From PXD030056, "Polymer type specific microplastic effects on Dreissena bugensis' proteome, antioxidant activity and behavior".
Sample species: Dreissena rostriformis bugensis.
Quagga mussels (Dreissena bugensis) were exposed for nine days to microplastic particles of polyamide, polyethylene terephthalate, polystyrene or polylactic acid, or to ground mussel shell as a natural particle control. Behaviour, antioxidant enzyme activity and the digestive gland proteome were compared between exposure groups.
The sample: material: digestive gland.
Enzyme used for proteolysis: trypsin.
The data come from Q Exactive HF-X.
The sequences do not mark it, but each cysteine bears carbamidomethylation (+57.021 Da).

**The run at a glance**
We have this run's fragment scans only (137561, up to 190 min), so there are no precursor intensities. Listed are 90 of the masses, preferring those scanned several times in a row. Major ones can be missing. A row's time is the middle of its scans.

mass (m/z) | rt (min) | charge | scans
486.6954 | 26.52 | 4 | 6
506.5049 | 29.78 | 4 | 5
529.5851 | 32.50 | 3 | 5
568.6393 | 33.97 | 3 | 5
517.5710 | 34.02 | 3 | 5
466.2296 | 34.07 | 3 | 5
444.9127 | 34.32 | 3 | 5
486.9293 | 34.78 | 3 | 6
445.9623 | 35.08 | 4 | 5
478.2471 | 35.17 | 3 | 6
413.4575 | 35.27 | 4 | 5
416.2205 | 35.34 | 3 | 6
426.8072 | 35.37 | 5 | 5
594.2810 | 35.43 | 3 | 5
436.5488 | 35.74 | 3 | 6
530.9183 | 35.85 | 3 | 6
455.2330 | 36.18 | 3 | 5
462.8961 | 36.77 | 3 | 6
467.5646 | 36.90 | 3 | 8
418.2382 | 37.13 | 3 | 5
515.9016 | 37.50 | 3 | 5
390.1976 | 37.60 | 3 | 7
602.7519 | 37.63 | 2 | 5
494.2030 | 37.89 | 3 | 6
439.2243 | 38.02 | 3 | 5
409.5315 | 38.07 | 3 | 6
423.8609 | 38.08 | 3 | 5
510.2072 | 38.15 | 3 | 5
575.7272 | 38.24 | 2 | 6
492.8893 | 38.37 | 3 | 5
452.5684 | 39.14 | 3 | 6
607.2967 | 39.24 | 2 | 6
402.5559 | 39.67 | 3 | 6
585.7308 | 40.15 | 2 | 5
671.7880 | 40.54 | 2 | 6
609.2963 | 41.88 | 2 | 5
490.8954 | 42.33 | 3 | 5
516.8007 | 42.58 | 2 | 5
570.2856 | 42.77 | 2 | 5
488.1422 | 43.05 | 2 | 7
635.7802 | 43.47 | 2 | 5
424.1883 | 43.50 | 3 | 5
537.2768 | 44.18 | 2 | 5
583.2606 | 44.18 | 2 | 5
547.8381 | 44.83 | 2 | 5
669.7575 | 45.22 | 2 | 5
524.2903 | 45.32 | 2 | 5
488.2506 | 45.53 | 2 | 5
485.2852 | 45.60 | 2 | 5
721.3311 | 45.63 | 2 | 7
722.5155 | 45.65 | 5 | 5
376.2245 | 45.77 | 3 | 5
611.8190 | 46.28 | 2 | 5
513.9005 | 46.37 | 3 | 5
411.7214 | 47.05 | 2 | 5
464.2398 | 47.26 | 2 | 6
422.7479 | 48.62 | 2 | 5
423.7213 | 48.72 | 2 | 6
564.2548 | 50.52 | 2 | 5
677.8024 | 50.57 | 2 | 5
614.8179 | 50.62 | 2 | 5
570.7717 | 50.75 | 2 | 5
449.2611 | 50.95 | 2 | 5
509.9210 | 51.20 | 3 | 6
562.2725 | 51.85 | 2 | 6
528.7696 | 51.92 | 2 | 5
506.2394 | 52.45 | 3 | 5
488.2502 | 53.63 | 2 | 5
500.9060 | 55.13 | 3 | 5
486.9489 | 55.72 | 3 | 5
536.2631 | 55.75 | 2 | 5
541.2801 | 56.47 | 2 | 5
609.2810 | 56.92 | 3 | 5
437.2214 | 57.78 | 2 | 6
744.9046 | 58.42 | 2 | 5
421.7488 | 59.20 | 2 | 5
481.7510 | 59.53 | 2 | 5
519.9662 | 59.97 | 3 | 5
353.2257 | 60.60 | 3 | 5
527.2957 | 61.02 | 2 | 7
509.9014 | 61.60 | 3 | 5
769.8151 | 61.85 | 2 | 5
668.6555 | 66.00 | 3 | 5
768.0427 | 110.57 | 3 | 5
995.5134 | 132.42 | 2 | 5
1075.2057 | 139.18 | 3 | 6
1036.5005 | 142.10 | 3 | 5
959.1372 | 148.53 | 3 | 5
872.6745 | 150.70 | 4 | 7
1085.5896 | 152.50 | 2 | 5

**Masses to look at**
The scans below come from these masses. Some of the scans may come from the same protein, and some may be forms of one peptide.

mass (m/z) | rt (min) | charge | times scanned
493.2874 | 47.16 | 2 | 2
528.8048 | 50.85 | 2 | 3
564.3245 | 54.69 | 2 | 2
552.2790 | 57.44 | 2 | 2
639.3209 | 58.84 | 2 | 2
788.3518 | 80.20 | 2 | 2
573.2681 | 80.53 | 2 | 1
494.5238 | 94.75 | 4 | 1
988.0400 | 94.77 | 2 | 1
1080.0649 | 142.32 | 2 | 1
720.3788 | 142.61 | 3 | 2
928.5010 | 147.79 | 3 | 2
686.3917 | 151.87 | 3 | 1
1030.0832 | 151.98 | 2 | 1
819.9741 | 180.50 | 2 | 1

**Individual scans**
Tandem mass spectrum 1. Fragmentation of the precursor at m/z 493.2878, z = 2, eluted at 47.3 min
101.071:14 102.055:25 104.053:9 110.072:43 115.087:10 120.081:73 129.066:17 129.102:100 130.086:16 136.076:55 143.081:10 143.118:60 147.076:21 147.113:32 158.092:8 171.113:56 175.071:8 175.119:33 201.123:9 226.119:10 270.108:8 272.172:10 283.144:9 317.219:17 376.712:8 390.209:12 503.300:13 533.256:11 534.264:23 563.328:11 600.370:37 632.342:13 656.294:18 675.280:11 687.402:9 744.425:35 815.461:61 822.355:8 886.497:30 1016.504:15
Fragment annotation: 129.102: y1-H2O | 130.086: y1-NH3 | 143.118: a2 | 147.113: y1 | 171.113: b2 | 317.219: y3 | 600.370: y6 | 687.402: y7 | 744.425: y8 | 815.461: y9 | 886.497: y10
Peptide: VAAGSPSVGIK (0.99)
Protein: Proteasome subunit alpha type (DPMN_075789, A0A9D3YL62, Dreissena polymorpha)

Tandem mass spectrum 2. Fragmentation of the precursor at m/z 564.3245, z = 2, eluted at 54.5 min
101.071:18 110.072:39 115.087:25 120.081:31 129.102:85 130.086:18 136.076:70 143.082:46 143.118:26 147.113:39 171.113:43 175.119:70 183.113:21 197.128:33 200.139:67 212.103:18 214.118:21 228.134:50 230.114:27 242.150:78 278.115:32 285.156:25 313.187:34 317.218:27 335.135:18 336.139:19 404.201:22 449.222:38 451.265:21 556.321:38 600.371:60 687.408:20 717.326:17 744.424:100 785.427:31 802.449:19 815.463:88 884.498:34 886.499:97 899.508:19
Relative to scan 1, this peptide measures about 142.07 Da heavier. Recurring here: scan 1's y1, y3, y6, y7, y8, y9 and y10. Shifted by that mass: scan 1's b2 to 313.187 (b4 here).
Fragment annotation: 115.087: a2 | 129.102: y1-H2O | 130.086: y1-NH3 | 143.082: b2 | 147.113: y1 | 242.150: b3 | 313.187: b4 | 317.218: y3 | 600.371: y6 | 687.408: y7 | 744.424: y8 | 815.463: y9 | 886.499: y10
Peptide: AAVAAGSPSVGIK (0.99)
Protein: Proteasome subunit alpha type (DPMN_075789, A0A9D3YL62, Dreissena polymorpha)

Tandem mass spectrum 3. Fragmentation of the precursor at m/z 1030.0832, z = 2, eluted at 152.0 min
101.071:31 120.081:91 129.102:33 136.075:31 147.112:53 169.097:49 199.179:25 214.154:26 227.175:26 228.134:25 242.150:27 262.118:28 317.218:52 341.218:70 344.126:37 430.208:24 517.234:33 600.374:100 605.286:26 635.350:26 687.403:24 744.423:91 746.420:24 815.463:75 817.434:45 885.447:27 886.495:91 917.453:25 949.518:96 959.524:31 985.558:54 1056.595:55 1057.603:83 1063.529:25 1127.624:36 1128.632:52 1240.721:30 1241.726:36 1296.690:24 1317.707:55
Fragment annotation: 101.071: imm(Q) | 129.102: y1-H2O | 136.075: imm(Y) | 147.112: y1 | 214.154: int. QI-CO | 228.134: int. VQ | 242.150: int. QI | 317.218: y3 | 341.218: b3 | 600.374: y6 | 687.403: y7 | 744.423: y8 | 746.420: b6 | 815.463: y9 | 817.434: b7 | 886.495: y10 | 985.558: y11 | 1056.595: y12 | 1057.603: y12 isotope | 1127.624: y13 | 1128.632: y13 isotope | 1240.721: y14 | 1241.726: y14 isotope
Peptide: LVQIEYALAAVAAGSPSVGIK selected as M+2 (0.99)
Protein: Proteasome subunit alpha type (DPMN_075789, A0A9D3YL62, Dreissena polymorpha)

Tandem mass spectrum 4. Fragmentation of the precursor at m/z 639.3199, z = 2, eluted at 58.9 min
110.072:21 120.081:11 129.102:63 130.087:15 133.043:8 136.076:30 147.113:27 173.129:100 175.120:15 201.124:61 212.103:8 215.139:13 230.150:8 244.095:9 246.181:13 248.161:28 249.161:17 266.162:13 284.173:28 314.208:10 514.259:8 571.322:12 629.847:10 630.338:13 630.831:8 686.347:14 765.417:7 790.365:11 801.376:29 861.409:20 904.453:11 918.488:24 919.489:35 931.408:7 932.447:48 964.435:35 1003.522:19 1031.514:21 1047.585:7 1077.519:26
Fragment annotation: 110.072: imm(H) | 129.102: y1-H2O | 130.087: y1-NH3 | 136.076: imm(Y) | 147.113: y1 | 173.129: a2 | 201.124: b2 | 266.162: y2-H2O | 284.173: y2 | 314.208: b3 | 571.322: y5 | 686.347: y6 | 801.376: y7 | 964.435: y8 | 1077.519: y9
Peptide: SILYDDSSIHK (0.99)
Protein: Proteasome subunit alpha type (DPMN_075789, A0A9D3YL62, Dreissena polymorpha)

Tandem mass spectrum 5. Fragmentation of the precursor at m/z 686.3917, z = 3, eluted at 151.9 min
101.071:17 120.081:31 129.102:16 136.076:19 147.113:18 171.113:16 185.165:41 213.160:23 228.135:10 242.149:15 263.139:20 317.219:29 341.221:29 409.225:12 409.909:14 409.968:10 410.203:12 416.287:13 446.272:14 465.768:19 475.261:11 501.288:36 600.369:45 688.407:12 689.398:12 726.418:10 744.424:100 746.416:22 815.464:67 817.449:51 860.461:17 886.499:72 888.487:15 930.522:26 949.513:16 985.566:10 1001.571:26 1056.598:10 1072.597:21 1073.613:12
Relative to scan 2, this peptide measures about 929.52 Da heavier. The peaks in common include that scan's y1, y3, y6, y8, y9 and y10. Shifted by that mass: scan 2's b2 to 1072.597 (b10 here).
Fragment annotation: 101.071: imm(Q) | 129.102: y1-H2O | 136.076: imm(Y) | 147.113: y1 | 171.113: int. AV | 185.165: a2 | 213.160: b2 | 228.135: int. VQ | 242.149: int. QI | 317.219: y3 | 341.221: b3 | 416.287: y4 | 600.369: y6 | 726.418: y8-H2O | 744.424: y8 | 746.416: b6 | 815.464: y9 | 817.449: b7 | 886.499: y10 | 930.522: b8 | 985.566: y11 | 1001.571: b9 | 1056.598: y12 | 1072.597: b10
Peptide: LVQIEYALAAVAAGSPSVGIK (0.99)
Protein: Proteasome subunit alpha type (DPMN_075789, A0A9D3YL62, Dreissena polymorpha)

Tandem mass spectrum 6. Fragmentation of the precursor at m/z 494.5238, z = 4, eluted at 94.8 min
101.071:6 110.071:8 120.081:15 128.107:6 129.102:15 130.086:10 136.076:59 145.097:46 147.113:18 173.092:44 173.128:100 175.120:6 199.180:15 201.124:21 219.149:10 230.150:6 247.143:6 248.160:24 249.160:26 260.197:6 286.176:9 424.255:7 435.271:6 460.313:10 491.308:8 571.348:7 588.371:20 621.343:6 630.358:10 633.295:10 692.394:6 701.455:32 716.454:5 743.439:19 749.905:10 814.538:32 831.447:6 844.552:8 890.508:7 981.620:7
Fragment annotation: 110.071: imm(H) | 129.102: y1-H2O | 130.086: y1-NH3 | 136.076: imm(Y) | 147.113: y1 | 173.128: a2 | 201.124: b2 | 230.150: y2-H2O | 248.160: y2 | 491.308: y8^2+ | 692.394: y12^2+ | 716.454: y6 | 749.905: y13^2+ | 831.447: y14^2+ | 844.552: y7
Peptide: SILYDDSSIHKIELITK (0.99)
Protein: Proteasome subunit alpha type (DPMN_075789, A0A9D3YL62, Dreissena polymorpha)

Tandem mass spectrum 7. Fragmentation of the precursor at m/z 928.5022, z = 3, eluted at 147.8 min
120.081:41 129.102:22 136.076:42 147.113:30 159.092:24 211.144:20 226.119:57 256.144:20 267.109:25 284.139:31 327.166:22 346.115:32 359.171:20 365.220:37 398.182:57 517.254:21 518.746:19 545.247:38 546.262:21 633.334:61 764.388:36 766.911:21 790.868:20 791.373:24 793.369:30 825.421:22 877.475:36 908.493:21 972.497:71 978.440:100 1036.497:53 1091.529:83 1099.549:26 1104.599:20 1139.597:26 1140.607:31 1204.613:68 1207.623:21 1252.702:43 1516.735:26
Fragment annotation: 120.081: imm(F) | 129.102: y1-H2O | 136.076: imm(Y) | 147.113: y1 | 327.166: int. PQT | 365.220: y3 | 633.334: y6-NH3 | 764.388: y7 | 877.475: y8 | 1104.599: y10 | 1139.597: b10 | 1140.607: b10 isotope | 1252.702: b11
Peptide: VDYITVHTPLIPQTTNLINDAVFAK (0.90)
Protein: phosphoglycerate dehydrogenase (DPMN_057570, A0A9D4C0G7, Dreissena polymorpha)

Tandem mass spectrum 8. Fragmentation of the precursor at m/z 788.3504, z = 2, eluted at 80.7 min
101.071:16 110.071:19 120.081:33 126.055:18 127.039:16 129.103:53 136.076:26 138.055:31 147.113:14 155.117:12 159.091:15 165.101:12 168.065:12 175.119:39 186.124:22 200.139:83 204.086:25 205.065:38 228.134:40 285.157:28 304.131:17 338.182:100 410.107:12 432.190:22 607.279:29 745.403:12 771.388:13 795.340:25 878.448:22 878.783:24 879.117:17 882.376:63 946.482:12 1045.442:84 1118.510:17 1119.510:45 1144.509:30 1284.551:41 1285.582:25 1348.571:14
Fragment annotation: 136.076: imm(Y) | 175.119: y1 | 200.139: a2 | 205.065: int. GM(ox) | 228.134: b2 | 285.157: b3 | 304.131: int. GM(ox)V | 338.182: y2 | 432.190: b4 | 607.279: y5 | 795.340: y7 | 882.376: y8 | 1045.442: y9 | 1144.509: y10 | 1348.571: y12
Peptide: NIGM(ox)VYSGMGPDYR (0.99)
Protein: Proteasome subunit alpha type (DPMN_075789, A0A9D3YL62, Dreissena polymorpha)

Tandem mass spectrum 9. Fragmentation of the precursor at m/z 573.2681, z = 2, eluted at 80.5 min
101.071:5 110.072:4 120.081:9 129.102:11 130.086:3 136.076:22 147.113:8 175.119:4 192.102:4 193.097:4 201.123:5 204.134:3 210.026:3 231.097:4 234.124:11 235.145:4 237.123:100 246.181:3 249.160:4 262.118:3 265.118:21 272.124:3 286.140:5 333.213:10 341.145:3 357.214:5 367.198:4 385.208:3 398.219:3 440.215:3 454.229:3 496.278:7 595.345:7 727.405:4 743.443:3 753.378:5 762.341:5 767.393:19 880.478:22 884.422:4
Fragment annotation: 120.081: imm(F) | 129.102: y1-H2O | 130.086: y1-NH3 | 136.076: imm(Y) | 147.113: y1 | 204.134: y2 | 234.124: a2 | 262.118: b2 | 367.198: y3 | 753.378: y7 | 884.422: y8
Peptide: NFMGSELYGK (0.85)
Protein: phosphoglycerate dehydrogenase (DPMN_057570, A0A9D4C0G7, Dreissena polymorpha)

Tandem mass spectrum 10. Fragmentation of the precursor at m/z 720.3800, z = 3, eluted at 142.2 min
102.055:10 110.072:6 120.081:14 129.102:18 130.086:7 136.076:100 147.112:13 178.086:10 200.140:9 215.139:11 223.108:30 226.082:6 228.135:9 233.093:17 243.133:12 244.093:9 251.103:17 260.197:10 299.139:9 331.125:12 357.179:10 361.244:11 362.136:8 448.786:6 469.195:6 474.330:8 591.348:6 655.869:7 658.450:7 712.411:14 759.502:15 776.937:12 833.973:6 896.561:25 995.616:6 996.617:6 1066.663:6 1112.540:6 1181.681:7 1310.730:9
Fragment annotation: 102.055: imm(E) | 110.072: imm(H) | 129.102: y1-H2O | 130.086: y1-NH3 | 136.076: imm(Y) | 147.112: y1 | 200.140: int. NL-CO | 215.139: int. LT | 223.108: a2 | 226.082: int. EN-H2O | 228.135: int. NL | 233.093: b2-H2O | 243.133: int. LE | 244.093: int. EN | 251.103: b2 | 260.197: y2 | 331.125: int. SEN | 357.179: int. ENL | 361.244: y3 | 362.136: b3-H2O | 448.786: y8^2+ | 474.330: y4 | 591.348: y11^2+ | 655.869: y12^2+ | 658.450: y6 | 712.411: y13^2+ | 759.502: y7 | 776.937: y14^2+ | 896.561: y8 | 1066.663: y10 | 1181.681: y11 | 1310.730: y12
Peptide: YSENLELEDAVHTAILTLK (0.99)
Protein: Proteasome subunit alpha type (DPMN_075789, A0A9D3YL62, Dreissena polymorpha)

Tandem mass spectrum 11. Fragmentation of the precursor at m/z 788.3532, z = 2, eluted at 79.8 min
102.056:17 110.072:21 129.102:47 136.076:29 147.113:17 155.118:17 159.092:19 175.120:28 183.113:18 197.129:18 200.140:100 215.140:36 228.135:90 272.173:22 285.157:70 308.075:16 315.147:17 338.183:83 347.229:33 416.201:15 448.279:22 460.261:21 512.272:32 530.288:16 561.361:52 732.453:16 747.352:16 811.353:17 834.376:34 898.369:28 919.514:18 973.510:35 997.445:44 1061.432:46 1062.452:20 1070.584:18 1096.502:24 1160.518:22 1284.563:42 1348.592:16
Same precursor as scan 8. A modification may sit on another residue here, which would move the fragments between the two sites. Recurring here: scan 8's b2, b3, y1, y2 and y12.
Fragment annotation: 136.076: imm(Y) | 175.120: y1 | 200.140: a2 | 228.135: b2 | 285.157: b3 | 338.183: y2 | 416.201: b4 | 747.352: b7-H2O | 811.353: y7 | 834.376: y8-CH4SO | 898.369: y8 | 997.445: y9-CH4SO | 1061.432: y9 | 1160.518: y10 | 1348.592: y12
Peptide: NIGMVYSGM(ox)GPDYR (0.99)
Protein: Proteasome subunit alpha type (DPMN_075789, A0A9D3YL62, Dreissena polymorpha)

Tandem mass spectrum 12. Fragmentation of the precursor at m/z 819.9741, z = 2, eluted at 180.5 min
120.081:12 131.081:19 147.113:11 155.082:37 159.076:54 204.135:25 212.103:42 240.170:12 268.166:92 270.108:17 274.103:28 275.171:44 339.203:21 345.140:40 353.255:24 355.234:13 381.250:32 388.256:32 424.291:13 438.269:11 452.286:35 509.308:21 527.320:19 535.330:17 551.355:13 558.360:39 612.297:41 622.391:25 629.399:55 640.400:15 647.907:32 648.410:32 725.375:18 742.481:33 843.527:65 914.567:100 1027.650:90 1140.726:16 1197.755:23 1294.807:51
Fragment annotation: 131.081: a2 | 147.113: y1 | 155.082: int. PG | 159.076: b2 | 204.135: y2 | 212.103: b3-H2O | 268.166: int. PGL | 270.108: int. DPG | 274.103: int. SAD | 275.171: y3 | 345.140: b4 | 355.234: int. GLLA | 381.250: int. PGLL | 388.256: y4 | 452.286: int. PGLLA | 558.360: y6 | 612.297: b7 | 629.399: y7 | 647.907: y14^2+ | 648.410: y14^2+ isotope | 725.375: b8 | 742.481: y8 | 843.527: y9 | 914.567: y10 | 1027.650: y11 | 1140.726: y12 | 1197.755: y13 | 1294.807: y14
Peptide: ASADPGLLATIAGLIAGK (0.99)
Protein: phosphoglycerate dehydrogenase (DPMN_057570, A0A9D4C0G7, Dreissena polymorpha)

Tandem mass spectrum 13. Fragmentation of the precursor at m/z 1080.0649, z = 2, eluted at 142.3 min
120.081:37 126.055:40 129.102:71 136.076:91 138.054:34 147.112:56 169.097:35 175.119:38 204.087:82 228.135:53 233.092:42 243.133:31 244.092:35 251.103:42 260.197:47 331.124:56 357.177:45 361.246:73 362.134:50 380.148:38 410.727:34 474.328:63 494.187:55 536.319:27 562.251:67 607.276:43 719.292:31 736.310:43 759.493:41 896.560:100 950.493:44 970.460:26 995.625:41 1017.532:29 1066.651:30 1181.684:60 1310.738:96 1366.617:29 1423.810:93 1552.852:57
Same neutral mass as scan 10, in a different charge state and at about the same time. The peaks in common include that scan's y2, y3, y4, y7, y8, y10, y11 and y12.
Fragment annotation: 129.102: y1-H2O | 136.076: imm(Y) | 147.112: y1 | 228.135: int. NL | 233.092: b2-H2O | 243.133: int. LE | 244.092: int. EN | 251.103: b2 | 260.197: y2 | 331.124: int. SEN | 357.177: int. ENL | 361.246: y3 | 362.134: b3-H2O | 380.148: b3 | 474.328: y4 | 494.187: b4 | 607.276: b5 | 719.292: b6-NH3 | 736.310: b6 | 759.493: y7 | 896.560: y8 | 995.625: y9 | 1066.651: y10 | 1181.684: y11 | 1310.738: y12 | 1423.810: y13 | 1552.852: y14
Peptide: YSENLELEDAVHTAILTLK (0.99)
Protein: Proteasome subunit alpha type (DPMN_075789, A0A9D3YL62, Dreissena polymorpha)

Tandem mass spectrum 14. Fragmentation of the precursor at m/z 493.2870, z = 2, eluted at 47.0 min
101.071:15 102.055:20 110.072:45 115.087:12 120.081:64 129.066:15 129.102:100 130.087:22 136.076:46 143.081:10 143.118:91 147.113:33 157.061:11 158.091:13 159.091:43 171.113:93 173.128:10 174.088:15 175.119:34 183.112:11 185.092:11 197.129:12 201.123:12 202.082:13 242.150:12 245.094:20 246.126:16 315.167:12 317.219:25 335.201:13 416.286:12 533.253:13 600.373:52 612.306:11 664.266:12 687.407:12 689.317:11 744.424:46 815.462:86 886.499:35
The same precursor as scan 1 and at about the same time. Recurring here: that scan's b2, y1, y3, y6, y7, y8, y9 and y10.
Fragment annotation: 101.071: int. AG-CO | 115.087: int. AA-CO | 129.066: int. AG | 129.102: y1-H2O | 130.087: y1-NH3 | 143.081: int. AA | 143.118: a2 | 147.113: y1 | 171.113: b2 | 185.092: int. SP | 242.150: b3 | 317.219: y3 | 335.201: y7-H2O^2+ | 416.286: y4 | 600.373: y6 | 687.407: y7 | 744.424: y8 | 815.462: y9 | 886.499: y10
Peptide: VAAGSPSVGIK (0.99)
Protein: Proteasome subunit alpha type (DPMN_075789, A0A9D3YL62, Dreissena polymorpha)

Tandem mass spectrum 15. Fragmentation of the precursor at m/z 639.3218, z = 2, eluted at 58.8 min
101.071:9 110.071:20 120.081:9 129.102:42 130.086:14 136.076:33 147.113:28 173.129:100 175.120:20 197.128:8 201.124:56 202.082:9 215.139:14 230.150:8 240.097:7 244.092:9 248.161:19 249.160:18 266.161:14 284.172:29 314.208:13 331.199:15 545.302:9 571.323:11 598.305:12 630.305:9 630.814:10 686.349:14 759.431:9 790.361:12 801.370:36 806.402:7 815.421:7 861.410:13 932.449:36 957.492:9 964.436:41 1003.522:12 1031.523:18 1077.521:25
Same precursor as scan 4 and at about the same time. Recurring here: that scan's b3, y1, y2, y5, y6, y7, y8 and y9.
Fragment annotation: 110.071: imm(H) | 129.102: y1-H2O | 130.086: y1-NH3 | 136.076: imm(Y) | 147.113: y1 | 173.129: a2 | 201.124: b2 | 266.161: y2-H2O | 284.172: y2 | 314.208: b3 | 571.323: y5 | 630.814: precursor-NH3^2+ | 686.349: y6 | 801.370: y7 | 964.436: y8 | 1077.521: y9
Peptide: SILYDDSSIHK (0.99)
Protein: Proteasome subunit alpha type (DPMN_075789, A0A9D3YL62, Dreissena polymorpha)

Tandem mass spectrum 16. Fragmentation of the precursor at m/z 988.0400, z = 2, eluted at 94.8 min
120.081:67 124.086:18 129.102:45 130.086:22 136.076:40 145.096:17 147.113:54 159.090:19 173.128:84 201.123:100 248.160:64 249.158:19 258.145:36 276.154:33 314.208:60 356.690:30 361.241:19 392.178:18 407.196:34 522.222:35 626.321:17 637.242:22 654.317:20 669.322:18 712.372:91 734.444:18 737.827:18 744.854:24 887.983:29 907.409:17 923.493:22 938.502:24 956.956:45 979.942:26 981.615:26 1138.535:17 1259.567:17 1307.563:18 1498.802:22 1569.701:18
Same neutral mass as scan 6, in a different charge state and at about the same time. Recurring here: that scan's b2, y1 and y2.
Fragment annotation: 129.102: y1-H2O | 130.086: y1-NH3 | 136.076: imm(Y) | 147.113: y1 | 173.128: a2 | 201.123: b2 | 248.160: y2 | 314.208: b3 | 361.241: y3 | 392.178: int. LYD | 887.983: y15^2+ | 981.615: y8 | 1498.802: y13
Peptide: SILYDDSSIHKIELITK (0.90)
Protein: Proteasome subunit alpha type (DPMN_075789, A0A9D3YL62, Dreissena polymorpha)

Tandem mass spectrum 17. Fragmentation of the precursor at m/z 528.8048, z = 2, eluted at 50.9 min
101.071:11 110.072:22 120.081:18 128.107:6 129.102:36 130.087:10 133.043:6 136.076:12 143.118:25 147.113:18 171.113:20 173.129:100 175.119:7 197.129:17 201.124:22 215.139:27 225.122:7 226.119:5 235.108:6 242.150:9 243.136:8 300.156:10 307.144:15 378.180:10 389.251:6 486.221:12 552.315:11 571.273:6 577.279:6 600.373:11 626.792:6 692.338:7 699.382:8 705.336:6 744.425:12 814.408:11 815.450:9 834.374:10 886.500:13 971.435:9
Against scan 1, the neutral mass is about 71.03 Da heavier. The peaks in common include that scan's y1, y6, y8 and y10. Moved by the same mass: scan 1's b2 to 242.150 (b3 here).
Fragment annotation: 129.102: y1-H2O | 130.087: y1-NH3 | 143.118: a2 | 147.113: y1 | 171.113: b2 | 242.150: b3 | 600.373: y6 | 744.425: y8 | 886.500: y10
Peptide: AVAAGSPSVGIK (0.90)
Protein: Proteasome subunit alpha type (DPMN_075789, A0A9D3YL62, Dreissena polymorpha)

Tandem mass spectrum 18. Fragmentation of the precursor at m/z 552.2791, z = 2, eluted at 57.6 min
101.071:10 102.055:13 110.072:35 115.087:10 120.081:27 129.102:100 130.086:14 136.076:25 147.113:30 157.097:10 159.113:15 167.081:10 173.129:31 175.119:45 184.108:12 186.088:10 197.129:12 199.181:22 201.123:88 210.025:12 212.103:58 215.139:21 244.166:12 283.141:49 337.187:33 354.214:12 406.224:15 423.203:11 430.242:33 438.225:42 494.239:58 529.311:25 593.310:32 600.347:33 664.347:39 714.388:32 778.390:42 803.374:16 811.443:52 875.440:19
Fragment annotation: 175.119: y1 | 201.123: a2 | 283.141: int. PNA | 406.224: y8-CH4SO^2+ | 423.203: y3 | 430.242: y4-CH4SO | 438.225: y8^2+ | 494.239: y4 | 529.311: y5-CH4SO | 593.310: y5 | 600.347: y6-CH4SO | 664.347: y6 | 714.388: y7-CH4SO | 778.390: y7 | 811.443: y8-CH4SO | 875.440: y8
Peptide: DIPNAVATM(ox)R (0.99)
Protein: phosphoglycerate dehydrogenase (DPMN_057570, A0A9D4C0G7, Dreissena polymorpha)

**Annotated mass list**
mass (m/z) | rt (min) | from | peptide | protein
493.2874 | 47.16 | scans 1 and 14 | VAAGSPSVGIK | Proteasome subunit alpha type (A0A9D3YL62)
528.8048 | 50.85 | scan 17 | AVAAGSPSVGIK | Proteasome subunit alpha type (A0A9D3YL62)
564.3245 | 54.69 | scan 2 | AAVAAGSPSVGIK | Proteasome subunit alpha type (A0A9D3YL62)
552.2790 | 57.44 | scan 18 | DIPNAVATM(ox)R | phosphoglycerate dehydrogenase (A0A9D4C0G7)
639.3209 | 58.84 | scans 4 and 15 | SILYDDSSIHK | Proteasome subunit alpha type (A0A9D3YL62)
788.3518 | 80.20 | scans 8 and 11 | NIGM(ox)VYSGMGPDYR | Proteasome subunit alpha type (A0A9D3YL62)
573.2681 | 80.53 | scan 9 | NFMGSELYGK | phosphoglycerate dehydrogenase (A0A9D4C0G7)
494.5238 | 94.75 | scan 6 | SILYDDSSIHKIELITK | Proteasome subunit alpha type (A0A9D3YL62)
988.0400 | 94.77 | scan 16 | SILYDDSSIHKIELITK | Proteasome subunit alpha type (A0A9D3YL62)
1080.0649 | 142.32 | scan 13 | YSENLELEDAVHTAILTLK | Proteasome subunit alpha type (A0A9D3YL62)
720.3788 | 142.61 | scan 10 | YSENLELEDAVHTAILTLK | Proteasome subunit alpha type (A0A9D3YL62)
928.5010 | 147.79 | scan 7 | VDYITVHTPLIPQTTNLINDAVFAK | phosphoglycerate dehydrogenase (A0A9D4C0G7)
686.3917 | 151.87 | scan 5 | LVQIEYALAAVAAGSPSVGIK | Proteasome subunit alpha type (A0A9D3YL62)
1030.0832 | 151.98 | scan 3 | LVQIEYALAAVAAGSPSVGIK selected as M+2 | Proteasome subunit alpha type (A0A9D3YL62)
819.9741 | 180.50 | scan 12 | ASADPGLLATIAGLIAGK | phosphoglycerate dehydrogenase (A0A9D4C0G7)

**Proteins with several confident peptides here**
- Scans 1, 2, 3, 4, 5, 6, 8, 10, 11, 13, 14, 15, 16 and 17: 8 peptides of Proteasome subunit alpha type (DPMN_075789, A0A9D3YL62, Dreissena polymorpha). These scans cover residues 18-38, 53-83 and 179-197 of its 235 residues.
- Scans 7, 9, 12 and 18: 4 peptides of phosphoglycerate dehydrogenase (DPMN_057570, A0A9D4C0G7, Dreissena polymorpha). These scans cover residues 25-34, 42-51, 105-129 and 372-389 of its 435 residues.